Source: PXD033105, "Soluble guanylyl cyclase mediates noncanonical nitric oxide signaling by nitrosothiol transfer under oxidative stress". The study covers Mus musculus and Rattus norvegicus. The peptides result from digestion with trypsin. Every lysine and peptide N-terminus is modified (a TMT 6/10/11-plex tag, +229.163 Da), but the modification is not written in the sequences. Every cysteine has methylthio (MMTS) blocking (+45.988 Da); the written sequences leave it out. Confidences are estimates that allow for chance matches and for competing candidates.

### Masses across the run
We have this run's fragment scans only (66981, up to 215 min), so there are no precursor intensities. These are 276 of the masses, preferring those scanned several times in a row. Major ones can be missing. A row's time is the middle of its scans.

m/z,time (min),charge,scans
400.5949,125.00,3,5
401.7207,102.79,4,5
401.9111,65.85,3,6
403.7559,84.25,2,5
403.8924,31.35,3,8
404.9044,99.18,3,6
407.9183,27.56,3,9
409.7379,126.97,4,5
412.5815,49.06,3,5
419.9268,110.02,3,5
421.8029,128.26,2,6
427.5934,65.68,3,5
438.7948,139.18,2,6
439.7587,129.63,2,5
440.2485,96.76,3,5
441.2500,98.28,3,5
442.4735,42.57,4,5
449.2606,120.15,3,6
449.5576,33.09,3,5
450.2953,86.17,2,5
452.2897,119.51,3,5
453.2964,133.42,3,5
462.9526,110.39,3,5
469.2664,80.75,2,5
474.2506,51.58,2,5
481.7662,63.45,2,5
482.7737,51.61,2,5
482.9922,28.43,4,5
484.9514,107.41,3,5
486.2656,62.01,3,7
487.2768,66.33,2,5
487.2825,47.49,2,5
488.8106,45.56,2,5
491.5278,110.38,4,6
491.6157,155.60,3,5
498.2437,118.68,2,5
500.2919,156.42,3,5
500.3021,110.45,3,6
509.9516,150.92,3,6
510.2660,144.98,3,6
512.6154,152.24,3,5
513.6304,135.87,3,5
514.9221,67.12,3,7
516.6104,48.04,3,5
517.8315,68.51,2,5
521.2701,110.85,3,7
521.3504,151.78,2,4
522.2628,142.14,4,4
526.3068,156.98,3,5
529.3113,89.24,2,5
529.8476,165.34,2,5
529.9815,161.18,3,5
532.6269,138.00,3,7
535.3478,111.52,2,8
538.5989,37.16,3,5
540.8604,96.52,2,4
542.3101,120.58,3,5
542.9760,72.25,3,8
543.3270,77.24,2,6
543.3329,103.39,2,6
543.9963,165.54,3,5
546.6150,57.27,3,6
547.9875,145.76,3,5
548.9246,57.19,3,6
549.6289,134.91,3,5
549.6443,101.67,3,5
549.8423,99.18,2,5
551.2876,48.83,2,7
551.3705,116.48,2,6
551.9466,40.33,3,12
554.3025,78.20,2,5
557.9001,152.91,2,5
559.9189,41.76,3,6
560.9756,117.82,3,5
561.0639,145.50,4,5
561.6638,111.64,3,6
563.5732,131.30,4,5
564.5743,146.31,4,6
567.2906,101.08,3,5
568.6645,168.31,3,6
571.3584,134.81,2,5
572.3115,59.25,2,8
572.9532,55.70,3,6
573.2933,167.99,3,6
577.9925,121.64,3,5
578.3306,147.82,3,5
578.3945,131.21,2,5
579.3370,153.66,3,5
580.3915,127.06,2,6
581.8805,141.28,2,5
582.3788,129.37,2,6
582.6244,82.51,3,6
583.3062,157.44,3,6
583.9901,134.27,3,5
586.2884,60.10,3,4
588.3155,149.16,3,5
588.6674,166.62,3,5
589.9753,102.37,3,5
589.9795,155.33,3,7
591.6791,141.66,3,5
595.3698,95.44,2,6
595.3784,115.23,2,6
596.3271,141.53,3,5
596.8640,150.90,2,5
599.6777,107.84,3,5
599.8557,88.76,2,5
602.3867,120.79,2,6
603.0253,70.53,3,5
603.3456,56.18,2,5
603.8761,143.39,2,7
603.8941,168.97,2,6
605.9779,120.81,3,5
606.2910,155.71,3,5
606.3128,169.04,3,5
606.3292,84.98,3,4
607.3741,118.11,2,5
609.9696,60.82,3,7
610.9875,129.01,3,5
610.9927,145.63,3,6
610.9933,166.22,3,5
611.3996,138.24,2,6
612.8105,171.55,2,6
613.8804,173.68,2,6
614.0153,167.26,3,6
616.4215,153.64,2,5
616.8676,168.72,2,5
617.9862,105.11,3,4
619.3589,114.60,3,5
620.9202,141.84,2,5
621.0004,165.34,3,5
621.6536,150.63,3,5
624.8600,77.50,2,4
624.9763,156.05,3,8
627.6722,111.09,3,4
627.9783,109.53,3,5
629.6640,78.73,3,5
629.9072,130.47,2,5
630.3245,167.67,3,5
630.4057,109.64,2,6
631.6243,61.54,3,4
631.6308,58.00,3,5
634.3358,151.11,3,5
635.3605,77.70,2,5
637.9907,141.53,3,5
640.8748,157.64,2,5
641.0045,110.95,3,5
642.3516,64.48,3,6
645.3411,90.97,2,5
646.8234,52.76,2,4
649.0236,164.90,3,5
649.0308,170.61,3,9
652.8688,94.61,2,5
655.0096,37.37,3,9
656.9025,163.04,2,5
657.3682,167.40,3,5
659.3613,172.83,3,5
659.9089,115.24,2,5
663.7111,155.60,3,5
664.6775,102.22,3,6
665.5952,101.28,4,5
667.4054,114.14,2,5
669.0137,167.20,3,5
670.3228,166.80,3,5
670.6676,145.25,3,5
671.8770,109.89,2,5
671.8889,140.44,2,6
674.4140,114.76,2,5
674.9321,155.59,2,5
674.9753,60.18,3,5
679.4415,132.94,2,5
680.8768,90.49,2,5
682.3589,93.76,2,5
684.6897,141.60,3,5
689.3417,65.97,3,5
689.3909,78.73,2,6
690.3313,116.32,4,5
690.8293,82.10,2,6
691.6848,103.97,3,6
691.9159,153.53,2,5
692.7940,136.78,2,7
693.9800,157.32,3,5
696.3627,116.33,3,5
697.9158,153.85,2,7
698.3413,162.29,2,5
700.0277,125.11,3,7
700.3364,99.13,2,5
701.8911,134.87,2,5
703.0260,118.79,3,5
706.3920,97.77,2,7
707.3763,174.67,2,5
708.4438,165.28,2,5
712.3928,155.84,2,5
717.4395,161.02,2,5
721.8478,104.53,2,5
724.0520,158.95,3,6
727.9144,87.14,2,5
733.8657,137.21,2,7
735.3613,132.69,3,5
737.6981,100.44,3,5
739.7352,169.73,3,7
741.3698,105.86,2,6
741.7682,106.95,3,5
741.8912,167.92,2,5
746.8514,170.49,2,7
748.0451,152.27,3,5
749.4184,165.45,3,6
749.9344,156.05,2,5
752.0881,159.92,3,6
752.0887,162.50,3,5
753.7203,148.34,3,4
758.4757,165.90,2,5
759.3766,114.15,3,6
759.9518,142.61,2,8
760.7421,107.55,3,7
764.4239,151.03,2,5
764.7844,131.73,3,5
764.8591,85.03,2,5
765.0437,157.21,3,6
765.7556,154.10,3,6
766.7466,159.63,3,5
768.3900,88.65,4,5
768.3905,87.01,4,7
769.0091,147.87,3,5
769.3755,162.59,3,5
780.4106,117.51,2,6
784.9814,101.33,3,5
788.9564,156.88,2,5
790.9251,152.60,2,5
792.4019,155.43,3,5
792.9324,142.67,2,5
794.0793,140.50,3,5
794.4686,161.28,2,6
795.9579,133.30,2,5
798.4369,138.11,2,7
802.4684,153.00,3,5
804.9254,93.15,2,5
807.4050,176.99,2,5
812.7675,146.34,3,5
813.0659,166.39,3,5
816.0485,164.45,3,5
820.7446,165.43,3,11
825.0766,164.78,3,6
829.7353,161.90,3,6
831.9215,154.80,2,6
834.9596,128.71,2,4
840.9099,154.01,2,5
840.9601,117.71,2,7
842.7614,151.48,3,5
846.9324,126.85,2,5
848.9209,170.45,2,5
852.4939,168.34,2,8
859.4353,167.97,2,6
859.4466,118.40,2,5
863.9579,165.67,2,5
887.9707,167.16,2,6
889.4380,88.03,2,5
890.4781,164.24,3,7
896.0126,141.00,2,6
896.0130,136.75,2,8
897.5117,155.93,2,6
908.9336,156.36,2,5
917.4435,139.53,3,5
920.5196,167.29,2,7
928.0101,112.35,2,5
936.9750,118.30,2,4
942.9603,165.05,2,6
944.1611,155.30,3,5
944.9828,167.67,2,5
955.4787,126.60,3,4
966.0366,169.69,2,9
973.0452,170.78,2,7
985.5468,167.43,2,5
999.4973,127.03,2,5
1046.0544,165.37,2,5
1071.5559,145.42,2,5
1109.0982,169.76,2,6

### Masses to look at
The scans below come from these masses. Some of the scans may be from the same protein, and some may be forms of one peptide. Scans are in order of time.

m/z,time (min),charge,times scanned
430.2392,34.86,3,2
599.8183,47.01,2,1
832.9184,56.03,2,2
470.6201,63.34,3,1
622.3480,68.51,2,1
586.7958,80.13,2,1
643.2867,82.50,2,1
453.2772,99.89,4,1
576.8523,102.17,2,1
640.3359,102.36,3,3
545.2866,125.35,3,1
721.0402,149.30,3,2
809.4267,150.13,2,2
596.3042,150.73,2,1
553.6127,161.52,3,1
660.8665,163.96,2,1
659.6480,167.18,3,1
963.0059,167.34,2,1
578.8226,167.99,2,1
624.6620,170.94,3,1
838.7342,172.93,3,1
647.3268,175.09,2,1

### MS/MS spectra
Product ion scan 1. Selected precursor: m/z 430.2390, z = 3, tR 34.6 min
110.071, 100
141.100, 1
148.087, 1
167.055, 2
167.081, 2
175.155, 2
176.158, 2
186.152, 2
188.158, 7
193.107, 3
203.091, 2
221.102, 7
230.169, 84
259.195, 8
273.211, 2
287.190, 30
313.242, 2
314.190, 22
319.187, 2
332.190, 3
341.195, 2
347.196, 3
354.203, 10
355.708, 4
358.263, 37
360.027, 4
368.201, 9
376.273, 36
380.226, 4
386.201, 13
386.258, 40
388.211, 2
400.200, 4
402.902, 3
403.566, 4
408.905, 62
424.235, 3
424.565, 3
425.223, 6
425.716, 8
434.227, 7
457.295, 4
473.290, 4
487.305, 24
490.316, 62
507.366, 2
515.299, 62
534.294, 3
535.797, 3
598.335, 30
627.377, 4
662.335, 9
ID: GVEM[+15.9949]HNK, 0.99
Peak assignments: 110.071 = H immonium, 230.169 = tag ion, 515.299 = b3, 408.905 = p-CH4SO^3, 490.316 = y2, 386.258 = b2, 358.263 = a2, 376.273 = y1, 287.190 = b1, 598.335 = b4-CH4SO, 487.305 = a3, 314.190 = y3^2, 662.335 = b4, 259.195 = a1, 400.200 = b5^2, 627.377 = y3, 473.290 = y2-NH3, 424.565 = p-NH3^3, 424.235 = p-H2O^3

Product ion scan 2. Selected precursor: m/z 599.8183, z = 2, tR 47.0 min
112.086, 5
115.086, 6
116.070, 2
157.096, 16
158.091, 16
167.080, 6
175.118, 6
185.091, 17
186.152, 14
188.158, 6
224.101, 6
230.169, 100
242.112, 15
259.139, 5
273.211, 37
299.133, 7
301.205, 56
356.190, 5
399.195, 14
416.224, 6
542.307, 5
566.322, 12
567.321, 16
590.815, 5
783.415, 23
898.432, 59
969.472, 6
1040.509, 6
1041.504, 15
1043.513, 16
ID: APSGGPSPSGR, 0.90
Peak assignments: 230.169 = tag ion, 898.432 = y10, 301.205 = b1, 273.211 = a1, 783.415 = b7, 185.091 = int. PS, 158.091 = y1-NH3, 157.096 = int. PS-CO, 242.112 = int. PSG, 399.195 = y4-NH3, 299.133 = int. PSGG, 175.118 = y1, 224.101 = int. PSG-H2O, 416.224 = y4, 167.080 = int. PS-H2O, 590.815 = p-H2O^2, 112.086 = R-NH3 immonium, 542.307 = b4

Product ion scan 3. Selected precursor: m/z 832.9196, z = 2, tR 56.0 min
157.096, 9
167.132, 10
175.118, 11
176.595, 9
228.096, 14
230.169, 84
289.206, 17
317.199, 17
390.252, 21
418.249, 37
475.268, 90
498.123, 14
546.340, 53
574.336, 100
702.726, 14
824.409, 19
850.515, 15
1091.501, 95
ID: STGVPSGSSAATGSNR, 0.90
Peak assignments: 574.336 = b4, 1091.501 = y12, 475.268 = b3, 230.169 = tag ion, 546.340 = a4, 418.249 = b2, 390.252 = a2, 824.409 = p-NH3^2, 317.199 = b1, 289.206 = a1, 175.118 = y1, 157.096 = int. GV

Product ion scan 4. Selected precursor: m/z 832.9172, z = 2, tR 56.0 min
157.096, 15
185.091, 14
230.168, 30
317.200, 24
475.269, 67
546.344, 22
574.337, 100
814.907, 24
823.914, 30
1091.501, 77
Same precursor as scan 3 and at about the same time. The peaks in common include that scan's b1, b3, b4 and y12.
ID: STGVPSGSSAATGSNR, 0.60
Peak assignments: 574.337 = b4, 1091.501 = y12, 475.269 = b3, 823.914 = p-H2O^2, 230.168 = tag ion, 317.200 = b1, 546.344 = a4, 157.096 = int. GV, 185.091 = int. PS

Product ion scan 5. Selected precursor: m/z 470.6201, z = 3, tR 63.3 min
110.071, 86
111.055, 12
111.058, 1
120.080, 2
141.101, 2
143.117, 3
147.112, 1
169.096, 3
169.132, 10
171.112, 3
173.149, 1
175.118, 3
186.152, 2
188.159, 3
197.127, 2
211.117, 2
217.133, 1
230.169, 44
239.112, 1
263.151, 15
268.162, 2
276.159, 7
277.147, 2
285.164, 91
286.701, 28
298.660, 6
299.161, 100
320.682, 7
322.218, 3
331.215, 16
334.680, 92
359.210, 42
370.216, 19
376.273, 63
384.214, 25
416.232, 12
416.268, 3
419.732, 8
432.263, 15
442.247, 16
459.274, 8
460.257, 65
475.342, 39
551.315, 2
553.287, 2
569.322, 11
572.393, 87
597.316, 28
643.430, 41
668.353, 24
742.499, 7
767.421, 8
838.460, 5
ID: ETHAVAPVK, 0.99
Peak assignments: 299.161 = b3^2, 334.680 = b4^2, 572.393 = y3, 110.071 = H immonium, 460.257 = b2, 376.273 = y1, 230.169 = tag ion, 359.210 = b1, 643.430 = y4, 475.342 = y2, 286.701 = y3^2, 597.316 = b3, 384.214 = b5^2, 668.353 = b4, 331.215 = a1, 442.247 = b2-H2O, 432.263 = a2, 569.322 = a3, 169.132 = int. PV-CO, 419.732 = b6^2, 767.421 = b5, 742.499 = y5, 838.460 = b6, 143.117 = int. AV-CO, 171.112 = int. AV, 322.218 = y4^2, 169.096 = int. AP, 211.117 = int. TH-CO, 141.101 = int. AP-CO, 197.127 = int. PV, 268.162 = int. VAP, 239.112 = int. TH

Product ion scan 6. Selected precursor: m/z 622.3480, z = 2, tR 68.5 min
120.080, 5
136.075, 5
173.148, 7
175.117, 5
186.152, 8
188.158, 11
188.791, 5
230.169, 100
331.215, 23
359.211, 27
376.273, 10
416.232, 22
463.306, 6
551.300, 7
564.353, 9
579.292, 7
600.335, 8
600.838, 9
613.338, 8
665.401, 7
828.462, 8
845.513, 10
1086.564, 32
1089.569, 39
ID: EGYTTSK, 0.99
Peak assignments: 230.169 = tag ion, 359.211 = b1, 331.215 = a1, 416.232 = b2, 376.273 = y1, 564.353 = y3, 828.462 = y5, 613.338 = p-H2O^2, 665.401 = y4, 579.292 = b3, 551.300 = a3, 463.306 = y2, 136.075 = Y immonium

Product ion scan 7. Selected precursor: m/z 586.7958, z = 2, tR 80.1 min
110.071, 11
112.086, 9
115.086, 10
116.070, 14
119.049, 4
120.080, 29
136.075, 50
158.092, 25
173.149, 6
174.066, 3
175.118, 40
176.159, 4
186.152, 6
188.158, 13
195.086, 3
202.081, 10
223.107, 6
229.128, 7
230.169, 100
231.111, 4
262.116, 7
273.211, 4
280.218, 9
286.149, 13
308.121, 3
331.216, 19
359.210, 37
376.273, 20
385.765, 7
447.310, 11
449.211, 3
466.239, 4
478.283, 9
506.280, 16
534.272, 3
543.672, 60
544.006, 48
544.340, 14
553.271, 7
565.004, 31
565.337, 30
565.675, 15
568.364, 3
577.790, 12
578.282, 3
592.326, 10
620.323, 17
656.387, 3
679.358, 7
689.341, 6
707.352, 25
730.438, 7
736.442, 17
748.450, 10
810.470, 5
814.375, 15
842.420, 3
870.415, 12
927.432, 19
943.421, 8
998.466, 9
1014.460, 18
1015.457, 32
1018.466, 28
ID: EFNSYGAR, 0.99
Peak assignments: 230.169 = tag ion, 136.075 = Y immonium, 175.118 = y1, 359.210 = b1, 120.080 = F immonium, 707.352 = b4, 158.092 = y1-NH3, 331.216 = a1, 927.432 = b6, 620.323 = b3, 506.280 = b2, 814.375 = y7, 286.149 = y3-NH3, 577.790 = p-H2O^2, 870.415 = b5, 592.326 = a3, 112.086 = R-NH3 immonium, 478.283 = a2, 998.466 = b7, 679.358 = a4, 229.128 = y2-NH3, 553.271 = y5, 689.341 = b4-H2O, 466.239 = y4, 842.420 = a5, 578.282 = p-NH3^2, 449.211 = y4-NH3, 308.121 = int. SYG

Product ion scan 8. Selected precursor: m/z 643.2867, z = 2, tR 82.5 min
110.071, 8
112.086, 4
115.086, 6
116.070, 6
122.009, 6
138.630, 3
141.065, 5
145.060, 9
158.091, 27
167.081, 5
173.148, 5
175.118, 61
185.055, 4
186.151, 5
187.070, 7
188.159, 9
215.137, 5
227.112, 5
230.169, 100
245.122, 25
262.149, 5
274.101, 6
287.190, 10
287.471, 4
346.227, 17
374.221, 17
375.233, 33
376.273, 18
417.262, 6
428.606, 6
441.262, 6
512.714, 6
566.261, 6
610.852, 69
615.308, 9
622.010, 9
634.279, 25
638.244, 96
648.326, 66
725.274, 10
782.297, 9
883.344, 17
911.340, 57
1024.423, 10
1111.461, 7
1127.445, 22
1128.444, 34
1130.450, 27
ID: GSCDSGELSR, 0.99
Peak assignments: 230.169 = tag ion, 638.244 = b4, 648.326 = y6, 175.118 = y1, 911.340 = b7, 375.233 = y3, 158.091 = y1-NH3, 245.122 = y2-NH3, 634.279 = p-H2O^2, 374.221 = b2, 883.344 = a7, 346.227 = a2, 725.274 = b5, 287.190 = b1, 1024.423 = b8, 782.297 = b6, 145.060 = int. SG, 1111.461 = b9, 187.070 = int. GE, 274.101 = int. SGE, 262.149 = y2, 112.086 = R-NH3 immonium

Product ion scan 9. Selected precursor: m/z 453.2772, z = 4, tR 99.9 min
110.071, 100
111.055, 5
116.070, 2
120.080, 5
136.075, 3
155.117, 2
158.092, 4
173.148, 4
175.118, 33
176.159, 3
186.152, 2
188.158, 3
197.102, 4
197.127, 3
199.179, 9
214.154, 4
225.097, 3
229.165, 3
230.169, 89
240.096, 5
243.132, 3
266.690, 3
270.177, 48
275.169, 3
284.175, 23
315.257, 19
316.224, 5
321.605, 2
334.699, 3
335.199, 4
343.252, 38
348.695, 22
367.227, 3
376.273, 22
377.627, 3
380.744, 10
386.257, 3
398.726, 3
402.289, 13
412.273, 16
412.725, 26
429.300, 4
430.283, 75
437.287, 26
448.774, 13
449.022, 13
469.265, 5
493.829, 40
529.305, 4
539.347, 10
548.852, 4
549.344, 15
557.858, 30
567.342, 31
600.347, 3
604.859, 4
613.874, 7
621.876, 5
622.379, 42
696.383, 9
ID: LSHEQLLEVKR, 0.99
Peak assignments: 110.071 = H immonium, 230.169 = tag ion, 430.283 = b2, 622.379 = y8^2, 493.829 = y6^2, 343.252 = b1, 175.118 = y1, 567.342 = b3, 557.858 = y7^2, 412.725 = b5^2, 437.287 = y5^2, 284.175 = b3^2, 348.695 = b4^2, 315.257 = a1, 412.273 = b2-H2O, 549.344 = y7-NH3^2, 449.022 = p-NH3^4, 448.774 = p-H2O^4, 402.289 = a2, 539.347 = a3, 380.744 = y4^2, 696.383 = b4, 316.224 = y3^2, 469.265 = b6^2, 548.852 = y7-H2O^2, 197.102 = int. SH-CO, 158.092 = y1-NH3, 266.690 = y2^2, 225.097 = int. SH, 243.132 = int. LE, 275.169 = b3-H2O^2

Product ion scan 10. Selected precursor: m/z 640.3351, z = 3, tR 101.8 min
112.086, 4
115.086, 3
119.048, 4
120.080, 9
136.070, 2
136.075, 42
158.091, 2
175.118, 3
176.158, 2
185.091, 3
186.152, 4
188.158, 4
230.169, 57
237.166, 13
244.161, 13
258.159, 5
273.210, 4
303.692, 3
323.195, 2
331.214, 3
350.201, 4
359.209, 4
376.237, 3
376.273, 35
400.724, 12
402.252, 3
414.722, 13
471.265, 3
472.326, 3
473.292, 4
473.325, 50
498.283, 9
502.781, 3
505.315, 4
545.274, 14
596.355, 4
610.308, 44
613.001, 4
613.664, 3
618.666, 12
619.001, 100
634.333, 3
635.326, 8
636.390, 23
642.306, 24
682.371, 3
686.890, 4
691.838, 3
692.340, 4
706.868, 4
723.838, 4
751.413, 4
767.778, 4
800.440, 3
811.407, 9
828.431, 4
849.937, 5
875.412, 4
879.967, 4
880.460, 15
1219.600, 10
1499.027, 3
ID: ERM[+15.9949]TELYDYPK, 0.99
Peak assignments: 619.001 = p-CH4SO^3, 230.169 = tag ion, 473.325 = y2, 136.075 = Y immonium, 376.273 = y1, 642.306 = b8^2, 636.390 = y3, 237.166 = y2^2, 1219.600 = b8-CH4SO, 498.283 = b2-NH3, 258.159 = b2^2, 875.412 = b5-NH3, 828.431 = b5-CH4SO, 723.838 = b9^2, 112.086 = R-NH3 immonium, 359.209 = b1, 751.413 = y4, 331.214 = a1, 634.333 = p-H2O^3

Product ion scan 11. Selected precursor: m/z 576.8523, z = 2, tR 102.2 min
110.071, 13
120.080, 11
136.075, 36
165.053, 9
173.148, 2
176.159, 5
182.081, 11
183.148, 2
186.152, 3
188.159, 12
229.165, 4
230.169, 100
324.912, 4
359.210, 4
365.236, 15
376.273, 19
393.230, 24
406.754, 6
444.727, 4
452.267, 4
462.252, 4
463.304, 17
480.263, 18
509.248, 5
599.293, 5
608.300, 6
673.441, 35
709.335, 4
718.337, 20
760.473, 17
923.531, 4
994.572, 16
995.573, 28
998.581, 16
ID: unidentified

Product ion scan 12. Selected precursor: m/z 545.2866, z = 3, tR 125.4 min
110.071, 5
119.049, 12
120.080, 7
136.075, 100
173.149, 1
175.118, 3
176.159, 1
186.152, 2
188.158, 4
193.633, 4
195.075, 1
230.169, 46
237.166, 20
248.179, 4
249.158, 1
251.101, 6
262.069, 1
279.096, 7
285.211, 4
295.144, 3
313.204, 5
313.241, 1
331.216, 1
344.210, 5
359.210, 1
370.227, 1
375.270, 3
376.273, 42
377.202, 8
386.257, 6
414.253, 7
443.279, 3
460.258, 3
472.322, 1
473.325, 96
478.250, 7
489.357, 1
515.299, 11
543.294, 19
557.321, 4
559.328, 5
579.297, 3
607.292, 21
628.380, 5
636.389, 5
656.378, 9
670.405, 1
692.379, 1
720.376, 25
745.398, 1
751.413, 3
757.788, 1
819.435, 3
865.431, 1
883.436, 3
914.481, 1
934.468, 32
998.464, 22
Relative to scan 10, this peptide measures about 285.15 Da lighter. The peaks in common include scan 10's y1, y2, y2^2, y3 and y4.
ID: M[+15.9949]TELYDYPK, 0.99
Peak assignments: 136.075 = Y immonium, 473.325 = y2, 230.169 = tag ion, 376.273 = y1, 934.468 = b6-CH4SO, 720.376 = b4, 998.464 = b6, 607.292 = b3, 237.166 = y2^2, 543.294 = b3-CH4SO, 656.378 = b4-CH4SO, 377.202 = b1, 414.253 = b2-CH4SO, 279.096 = int. YD, 478.250 = b2, 251.101 = int. YD-CO, 636.389 = y3, 751.413 = y4, 883.436 = b5, 579.297 = a3, 819.435 = b5-CH4SO, 692.379 = a4, 914.481 = y5, 865.431 = b5-H2O

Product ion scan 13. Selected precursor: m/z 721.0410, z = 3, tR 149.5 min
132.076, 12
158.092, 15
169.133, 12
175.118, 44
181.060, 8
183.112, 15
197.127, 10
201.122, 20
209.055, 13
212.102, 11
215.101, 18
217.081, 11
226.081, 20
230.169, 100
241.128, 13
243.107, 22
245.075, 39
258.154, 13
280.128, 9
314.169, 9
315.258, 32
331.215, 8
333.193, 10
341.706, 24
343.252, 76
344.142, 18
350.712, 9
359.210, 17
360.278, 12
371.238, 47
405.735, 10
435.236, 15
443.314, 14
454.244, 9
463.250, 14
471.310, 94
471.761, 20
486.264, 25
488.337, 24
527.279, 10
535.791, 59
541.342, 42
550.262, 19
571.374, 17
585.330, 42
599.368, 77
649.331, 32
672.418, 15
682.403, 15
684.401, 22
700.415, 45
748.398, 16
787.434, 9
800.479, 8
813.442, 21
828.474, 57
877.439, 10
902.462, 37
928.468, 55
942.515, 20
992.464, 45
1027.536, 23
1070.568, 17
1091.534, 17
ID: LQQTQNQVDEVVDIM[+15.9949]R, 0.99
Peak assignments: 230.169 = tag ion, 471.310 = b2, 599.368 = b3, 343.252 = b1, 828.474 = b5, 928.468 = y8-CH4SO, 371.238 = y3-CH4SO, 700.415 = b4, 992.464 = y8, 175.118 = y1, 585.330 = y5-CH4SO, 245.075 = int. DE, 649.331 = y5, 315.258 = a1, 486.264 = y4-CH4SO, 1027.536 = y9-CH4SO, 243.107 = int. QN, 684.401 = y6-CH4SO, 813.442 = y7-CH4SO, 942.515 = b6, 550.262 = y4, 344.142 = int. VDE, 215.101 = int. VD, 1091.534 = y9, 1070.568 = b7, 571.374 = a3, 748.398 = y6, 672.418 = a4, 682.403 = b4-H2O, 158.092 = y1-NH3, 435.236 = y3, 443.314 = a2, 258.154 = y2-CH4SO, 217.081 = int. DE-CO, 877.439 = y7, 314.169 = int. VVD, 800.479 = a5

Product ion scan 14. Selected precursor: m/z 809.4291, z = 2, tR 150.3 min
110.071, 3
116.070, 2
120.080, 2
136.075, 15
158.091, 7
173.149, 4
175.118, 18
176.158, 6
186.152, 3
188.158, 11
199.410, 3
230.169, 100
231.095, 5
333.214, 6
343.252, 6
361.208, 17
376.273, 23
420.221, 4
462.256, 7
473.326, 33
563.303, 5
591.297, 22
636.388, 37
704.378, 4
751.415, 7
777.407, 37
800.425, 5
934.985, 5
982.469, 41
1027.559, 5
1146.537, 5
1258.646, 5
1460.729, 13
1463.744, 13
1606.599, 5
Against scan 12, this peptide measures about 15.99 Da lighter. Shared peaks include that scan's y1, y2, y3 and y4. Shifted by that mass: scan 12's b1 to 361.208, b2 to 462.256, b3 to 591.297, b4 to 704.378, b6 to 982.469.
ID: MTELYDYPK, 0.99
Peak assignments: 230.169 = tag ion, 982.469 = b6, 636.388 = y3, 473.326 = y2, 376.273 = y1, 591.297 = b3, 361.208 = b1, 136.075 = Y immonium, 751.415 = y4, 462.256 = b2, 333.214 = a1, 563.303 = a3, 1027.559 = y6, 800.425 = p-H2O^2, 231.095 = int. TE, 704.378 = b4

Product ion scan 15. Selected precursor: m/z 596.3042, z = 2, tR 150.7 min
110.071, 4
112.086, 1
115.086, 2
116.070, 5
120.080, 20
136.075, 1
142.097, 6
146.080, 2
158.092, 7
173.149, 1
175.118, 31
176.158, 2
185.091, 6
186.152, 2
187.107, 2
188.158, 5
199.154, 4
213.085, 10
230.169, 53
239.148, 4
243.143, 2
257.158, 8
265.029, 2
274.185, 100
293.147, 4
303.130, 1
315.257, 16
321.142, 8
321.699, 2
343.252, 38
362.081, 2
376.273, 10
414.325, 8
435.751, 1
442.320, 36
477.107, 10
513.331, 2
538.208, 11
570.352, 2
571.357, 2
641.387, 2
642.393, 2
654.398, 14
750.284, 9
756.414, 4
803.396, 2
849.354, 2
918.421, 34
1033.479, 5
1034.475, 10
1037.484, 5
ID: LVPDCDVR, 0.99
Peak assignments: 274.185 = y2, 230.169 = tag ion, 343.252 = b1, 442.320 = b2, 918.421 = b6, 175.118 = y1, 315.257 = a1, 654.398 = b4, 538.208 = y4, 477.107 = int. PDCD, 213.085 = int. PD, 750.284 = y6, 257.158 = y2-NH3, 414.325 = a2, 158.092 = y1-NH3, 185.091 = int. PD-CO, 849.354 = y7, 803.396 = b5, 265.029 = int. DC, 362.081 = int. PDC, 112.086 = R-NH3 immonium

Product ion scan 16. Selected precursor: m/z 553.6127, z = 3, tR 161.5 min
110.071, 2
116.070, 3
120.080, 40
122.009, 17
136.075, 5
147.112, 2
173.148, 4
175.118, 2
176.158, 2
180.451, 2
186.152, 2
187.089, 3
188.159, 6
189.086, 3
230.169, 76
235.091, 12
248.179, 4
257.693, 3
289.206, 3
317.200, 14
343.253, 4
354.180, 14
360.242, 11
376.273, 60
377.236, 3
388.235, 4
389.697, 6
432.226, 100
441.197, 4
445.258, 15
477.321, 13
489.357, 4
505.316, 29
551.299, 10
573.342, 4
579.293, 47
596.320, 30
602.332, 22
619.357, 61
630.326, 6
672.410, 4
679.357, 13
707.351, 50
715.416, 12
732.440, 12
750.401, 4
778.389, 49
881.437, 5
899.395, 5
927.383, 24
ID: SDFQACLNEK, 0.99
Peak assignments: 432.226 = b2, 230.169 = tag ion, 619.357 = y3, 376.273 = y1, 707.351 = b4, 778.389 = b5, 579.293 = b3, 120.080 = F immonium, 505.316 = y2, 927.383 = b6, 602.332 = y3-NH3, 317.200 = b1, 679.357 = a4, 732.440 = y4, 715.416 = y4-NH3, 551.299 = a3, 899.395 = a6, 881.437 = y5, 289.206 = a1

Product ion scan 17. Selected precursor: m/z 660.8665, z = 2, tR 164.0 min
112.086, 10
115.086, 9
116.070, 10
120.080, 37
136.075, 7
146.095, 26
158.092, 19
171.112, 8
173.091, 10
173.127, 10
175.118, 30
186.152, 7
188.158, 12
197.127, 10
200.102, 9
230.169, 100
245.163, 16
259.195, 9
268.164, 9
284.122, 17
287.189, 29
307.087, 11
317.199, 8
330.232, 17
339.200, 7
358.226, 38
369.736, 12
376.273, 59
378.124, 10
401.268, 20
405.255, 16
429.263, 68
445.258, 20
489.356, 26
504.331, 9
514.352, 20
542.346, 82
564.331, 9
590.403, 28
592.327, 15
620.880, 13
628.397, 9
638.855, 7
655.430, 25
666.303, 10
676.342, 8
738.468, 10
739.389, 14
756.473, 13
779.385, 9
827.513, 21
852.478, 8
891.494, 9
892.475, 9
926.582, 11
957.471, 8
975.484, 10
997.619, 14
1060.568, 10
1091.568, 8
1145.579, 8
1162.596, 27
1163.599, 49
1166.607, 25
ID: GAALITAVACR, 0.99
Peak assignments: 230.169 = tag ion, 542.346 = b4, 429.263 = b3, 358.226 = b2, 175.118 = y1, 287.189 = b1, 655.430 = b5, 827.513 = b7, 401.268 = a3, 514.352 = a4, 158.092 = y1-NH3, 330.232 = a2, 997.619 = b9, 756.473 = b6, 307.087 = y2-NH3, 926.582 = b8, 666.303 = y6, 112.086 = R-NH3 immonium, 738.468 = b6-H2O, 378.124 = y3-NH3, 259.195 = a1, 779.385 = y7, 892.475 = y8

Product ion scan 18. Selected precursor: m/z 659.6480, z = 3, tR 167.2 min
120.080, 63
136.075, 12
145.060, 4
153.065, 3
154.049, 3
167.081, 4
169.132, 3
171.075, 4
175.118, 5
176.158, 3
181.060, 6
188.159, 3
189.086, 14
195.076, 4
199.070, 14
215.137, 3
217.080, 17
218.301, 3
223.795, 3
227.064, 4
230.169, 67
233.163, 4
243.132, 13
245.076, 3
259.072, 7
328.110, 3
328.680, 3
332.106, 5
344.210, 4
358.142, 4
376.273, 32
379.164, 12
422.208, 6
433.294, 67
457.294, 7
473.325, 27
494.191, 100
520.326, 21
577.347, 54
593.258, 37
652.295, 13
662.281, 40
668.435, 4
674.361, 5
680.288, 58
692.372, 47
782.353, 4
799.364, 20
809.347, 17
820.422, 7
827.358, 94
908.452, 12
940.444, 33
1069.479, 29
ID: CDVSFLESEDGSGK, 0.99
Peak assignments: 494.191 = b2, 827.358 = b5, 433.294 = y2, 230.169 = tag ion, 120.080 = F immonium, 680.288 = b4, 577.347 = y4, 692.372 = y5, 662.281 = b4-H2O, 593.258 = b3, 940.444 = b6, 376.273 = y1, 1069.479 = b7, 520.326 = y3, 799.364 = a5, 217.080 = int. ES, 809.347 = b5-H2O, 189.086 = int. ES-CO, 199.070 = int. ES-H2O, 652.295 = a4, 243.132 = int. LE, 908.452 = y7, 379.164 = b1, 674.361 = y5-H2O, 332.106 = int. SED, 227.064 = int. ED-H2O, 145.060 = int. GS, 245.076 = int. ED, 215.137 = int. LE-CO

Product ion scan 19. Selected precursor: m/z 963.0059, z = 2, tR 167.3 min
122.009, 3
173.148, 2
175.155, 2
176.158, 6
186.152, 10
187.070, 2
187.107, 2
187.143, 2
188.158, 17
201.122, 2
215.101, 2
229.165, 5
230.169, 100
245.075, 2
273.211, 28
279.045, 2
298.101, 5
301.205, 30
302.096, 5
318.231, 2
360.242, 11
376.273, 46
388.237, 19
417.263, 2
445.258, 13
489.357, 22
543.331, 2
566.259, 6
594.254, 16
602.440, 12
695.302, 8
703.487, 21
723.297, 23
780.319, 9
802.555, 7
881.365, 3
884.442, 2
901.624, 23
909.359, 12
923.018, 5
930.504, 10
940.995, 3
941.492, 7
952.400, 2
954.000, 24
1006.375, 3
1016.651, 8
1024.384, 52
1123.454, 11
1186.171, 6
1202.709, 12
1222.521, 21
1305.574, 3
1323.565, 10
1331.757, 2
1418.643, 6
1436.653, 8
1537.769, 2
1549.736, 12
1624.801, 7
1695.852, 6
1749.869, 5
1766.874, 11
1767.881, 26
ID: ASGCEGEDVVTLLK, 0.99
Peak assignments: 230.169 = tag ion, 1024.384 = b8, 376.273 = y1, 301.205 = b1, 273.211 = a1, 954.000 = p-H2O^2, 723.297 = b5, 901.624 = y6, 489.357 = y2, 703.487 = y4, 1222.521 = b10, 388.237 = b2, 594.254 = b4, 445.258 = b3, 602.440 = y3, 1549.736 = b13, 1202.709 = y9, 909.359 = b7, 1123.454 = b9, 360.242 = a2, 1323.565 = b11, 780.319 = b6, 1436.653 = b12, 1016.651 = y7, 695.302 = a5, 802.555 = y5, 1624.801 = y13, 1418.643 = b12-H2O, 566.259 = a4, 302.096 = int. GED, 881.365 = a7, 1006.375 = b8-H2O, 215.101 = int. DV, 1537.769 = y12, 187.070 = int. EG, 187.107 = int. DV-CO, 1331.757 = y10, 201.122 = int. VT, 279.045 = int. CE, 245.075 = int. ED, 417.263 = a3

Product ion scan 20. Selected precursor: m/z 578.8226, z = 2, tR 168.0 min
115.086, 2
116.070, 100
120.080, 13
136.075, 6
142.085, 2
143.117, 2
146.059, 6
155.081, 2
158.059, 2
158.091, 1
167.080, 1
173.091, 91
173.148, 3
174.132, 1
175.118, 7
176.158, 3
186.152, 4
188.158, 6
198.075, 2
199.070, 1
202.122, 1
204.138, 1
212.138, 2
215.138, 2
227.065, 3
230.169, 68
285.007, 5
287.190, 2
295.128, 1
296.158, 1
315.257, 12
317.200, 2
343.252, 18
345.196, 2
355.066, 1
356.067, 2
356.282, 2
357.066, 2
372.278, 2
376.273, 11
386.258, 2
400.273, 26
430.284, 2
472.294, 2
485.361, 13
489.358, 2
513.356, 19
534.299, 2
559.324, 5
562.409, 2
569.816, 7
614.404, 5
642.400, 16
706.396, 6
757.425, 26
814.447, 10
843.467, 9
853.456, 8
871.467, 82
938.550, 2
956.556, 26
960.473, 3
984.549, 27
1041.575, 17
ID: LGLEDGGLGP, 0.99
Peak assignments: 116.070 = y1, 173.091 = y2, 871.467 = b7, 230.169 = tag ion, 984.549 = b8, 757.425 = b5, 400.273 = b2, 956.556 = a8, 513.356 = b3, 343.252 = b1, 1041.575 = b9, 642.400 = b4, 485.361 = a3, 315.257 = a1, 814.447 = b6, 843.467 = a7, 853.456 = b7-H2O, 569.816 = p-H2O^2, 614.404 = a4, 155.081 = y2-H2O, 372.278 = a2

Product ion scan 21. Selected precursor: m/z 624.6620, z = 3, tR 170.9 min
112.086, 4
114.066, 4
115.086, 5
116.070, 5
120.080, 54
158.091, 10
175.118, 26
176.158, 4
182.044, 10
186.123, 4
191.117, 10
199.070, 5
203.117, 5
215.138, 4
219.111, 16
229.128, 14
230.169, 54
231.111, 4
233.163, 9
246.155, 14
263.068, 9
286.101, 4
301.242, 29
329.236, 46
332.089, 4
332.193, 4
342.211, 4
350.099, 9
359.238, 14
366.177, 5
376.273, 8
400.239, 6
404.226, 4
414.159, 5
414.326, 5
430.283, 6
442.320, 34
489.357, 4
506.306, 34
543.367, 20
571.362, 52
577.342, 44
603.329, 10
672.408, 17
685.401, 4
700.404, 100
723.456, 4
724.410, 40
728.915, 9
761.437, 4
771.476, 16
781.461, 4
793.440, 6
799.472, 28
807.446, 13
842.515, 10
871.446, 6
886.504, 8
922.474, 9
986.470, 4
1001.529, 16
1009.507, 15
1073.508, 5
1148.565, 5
ID: VIEEVSDM[+15.9949]FAFIAR, 0.99
Peak assignments: 700.404 = b4, 230.169 = tag ion, 120.080 = F immonium, 571.362 = b3, 329.236 = b1, 577.342 = y5, 724.410 = y6, 442.320 = b2, 506.306 = y4, 301.242 = a1, 799.472 = b5, 175.118 = y1, 543.367 = a3, 672.408 = a4, 219.111 = int. FA, 771.476 = a5, 1001.529 = b7, 1009.507 = y9-CH4SO, 359.238 = y3, 229.128 = y2-NH3, 246.155 = y2, 807.446 = y7-CH4SO, 158.091 = y1-NH3, 603.329 = p-CH4SO^3, 191.117 = int. FA-CO, 350.099 = int. SDM[+15.9949], 922.474 = y8-CH4SO, 263.068 = int. DM[+15.9949], 886.504 = b6, 871.446 = y7, 1148.565 = b8, 414.326 = a2, 1073.508 = y9, 366.177 = int. FAF, 112.086 = R-NH3 immonium, 342.211 = y3-NH3, 781.461 = b5-H2O, 332.193 = int. AFI, 986.470 = y8, 332.089 = int. SDM[+15.9949]-H2O

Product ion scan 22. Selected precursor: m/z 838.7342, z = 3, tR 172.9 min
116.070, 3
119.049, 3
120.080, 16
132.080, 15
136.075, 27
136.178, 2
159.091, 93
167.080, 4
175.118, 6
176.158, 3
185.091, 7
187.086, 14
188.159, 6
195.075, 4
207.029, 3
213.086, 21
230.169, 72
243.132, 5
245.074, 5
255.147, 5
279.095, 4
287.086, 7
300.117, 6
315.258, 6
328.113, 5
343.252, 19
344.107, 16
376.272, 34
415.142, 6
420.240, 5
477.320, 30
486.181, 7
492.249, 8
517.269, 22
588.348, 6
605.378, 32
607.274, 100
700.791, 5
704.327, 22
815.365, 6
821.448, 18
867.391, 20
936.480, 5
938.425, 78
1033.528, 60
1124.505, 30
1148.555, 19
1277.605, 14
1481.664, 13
ID: ICDPYAWLEDPDSEQTK, 0.99
Peak assignments: 607.274 = b3, 159.091 = W immonium, 938.425 = b6, 230.169 = tag ion, 1033.528 = y7, 376.272 = y1, 605.378 = y3, 477.320 = y2, 1124.505 = b7, 136.075 = Y immonium, 517.269 = y7^2, 704.327 = b4, 213.086 = int. DP, 867.391 = b5, 343.252 = b1, 1148.555 = y8, 821.448 = y5, 1277.605 = y9, 1481.664 = b10, 492.249 = b2, 185.091 = int. DP-CO, 415.142 = int. DPDS, 300.117 = int. PDS, 315.258 = a1, 588.348 = y3-NH3, 328.113 = int. DPD, 245.074 = int. ED, 936.480 = y6, 243.132 = int. LE

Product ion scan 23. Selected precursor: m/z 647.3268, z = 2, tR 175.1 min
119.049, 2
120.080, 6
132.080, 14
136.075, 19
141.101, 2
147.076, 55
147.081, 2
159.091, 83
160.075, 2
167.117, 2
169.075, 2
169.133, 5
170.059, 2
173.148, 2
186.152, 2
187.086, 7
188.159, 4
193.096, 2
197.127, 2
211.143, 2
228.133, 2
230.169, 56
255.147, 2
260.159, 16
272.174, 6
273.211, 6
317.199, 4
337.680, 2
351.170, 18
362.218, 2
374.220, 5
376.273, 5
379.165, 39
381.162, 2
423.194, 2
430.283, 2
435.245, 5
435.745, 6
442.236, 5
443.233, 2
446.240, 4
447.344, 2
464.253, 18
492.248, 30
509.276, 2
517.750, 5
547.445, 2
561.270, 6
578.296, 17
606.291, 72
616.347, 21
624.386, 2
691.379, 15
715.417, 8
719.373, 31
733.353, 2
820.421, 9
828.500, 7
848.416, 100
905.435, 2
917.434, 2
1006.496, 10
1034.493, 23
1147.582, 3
ID: CLNIEWIQ, 0.99
Peak assignments: 848.416 = b5, 159.091 = W immonium, 606.291 = b3, 230.169 = tag ion, 147.076 = y1, 379.165 = b1, 719.373 = b4, 492.248 = b2, 1034.493 = b6, 464.253 = a2, 351.170 = a1, 578.296 = a3, 260.159 = y2, 691.379 = a4, 1006.496 = a6, 820.421 = a5, 446.240 = y3, 1147.582 = b7, 228.133 = int. LN

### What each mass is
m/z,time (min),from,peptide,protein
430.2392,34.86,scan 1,GVEM[+15.9949]HNK,Hk2
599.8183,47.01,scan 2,APSGGPSPSGR,Inpp5j
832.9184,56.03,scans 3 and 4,STGVPSGSSAATGSNR,Vamp3
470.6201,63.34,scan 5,ETHAVAPVK,Hk2
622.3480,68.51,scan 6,EGYTTSK,Prep
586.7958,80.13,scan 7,EFNSYGAR,Ireb2
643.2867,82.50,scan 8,GSCDSGELSR,Ireb2
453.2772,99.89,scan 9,LSHEQLLEVKR,Hk2
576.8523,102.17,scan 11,unknown,-
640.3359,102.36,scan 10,ERM[+15.9949]TELYDYPK,Prep
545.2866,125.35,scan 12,M[+15.9949]TELYDYPK,Prep
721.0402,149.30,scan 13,LQQTQNQVDEVVDIM[+15.9949]R,Vamp3
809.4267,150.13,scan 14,MTELYDYPK,Prep
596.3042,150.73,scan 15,LVPDCDVR,Hk2
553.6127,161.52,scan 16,SDFQACLNEK,Ireb2
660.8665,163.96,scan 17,GAALITAVACR,Hk2
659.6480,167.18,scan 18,CDVSFLESEDGSGK,Hk2
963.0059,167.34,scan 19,ASGCEGEDVVTLLK,Hk2
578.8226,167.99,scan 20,LGLEDGGLGP,Inpp5j
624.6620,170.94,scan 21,VIEEVSDM[+15.9949]FAFIAR,Prep
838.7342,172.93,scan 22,ICDPYAWLEDPDSEQTK,Prep
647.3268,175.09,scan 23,CLNIEWIQ,Prep

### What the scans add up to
- Scans 1, 5, 9, 15, 17, 18 and 19: 7 peptides of Hexokinase-2 (Hk2, P27881, Rattus norvegicus). These scans cover residues 434-441, 479-489, 502-510, 552-558, 625-638 and 886-910 of its 917 residues.
- Scans 2 and 20: 2 peptides of Phosphatidylinositol 4,5-bisphosphate 5-phosphatase A (Inpp5j, Q9JMC1, Rattus norvegicus). These scans cover residues 683-693 and 992-1001 of its 1001 residues.
- Scans 3 and 13: 2 peptides of Vesicle-associated membrane protein 3 (Vamp3, P63025, Rattus norvegicus). These scans cover residues 2-17 and 19-34 of its 103 residues. Scan 4 may belong here too.
- Scans 6, 10, 12, 14, 21, 22 and 23: 6 peptides of Prolyl endopeptidase (Prep, O70196, Rattus norvegicus). These scans cover residues 24-40, 65-75, 540-546 and 689-710 of its 710 residues.
- Scans 7, 8 and 16: 3 peptides of Iron-responsive element-binding protein 2 (Ireb2, Q62751, Rattus norvegicus). These scans cover residues 177-186, 462-471 and 780-787 of its 963 residues.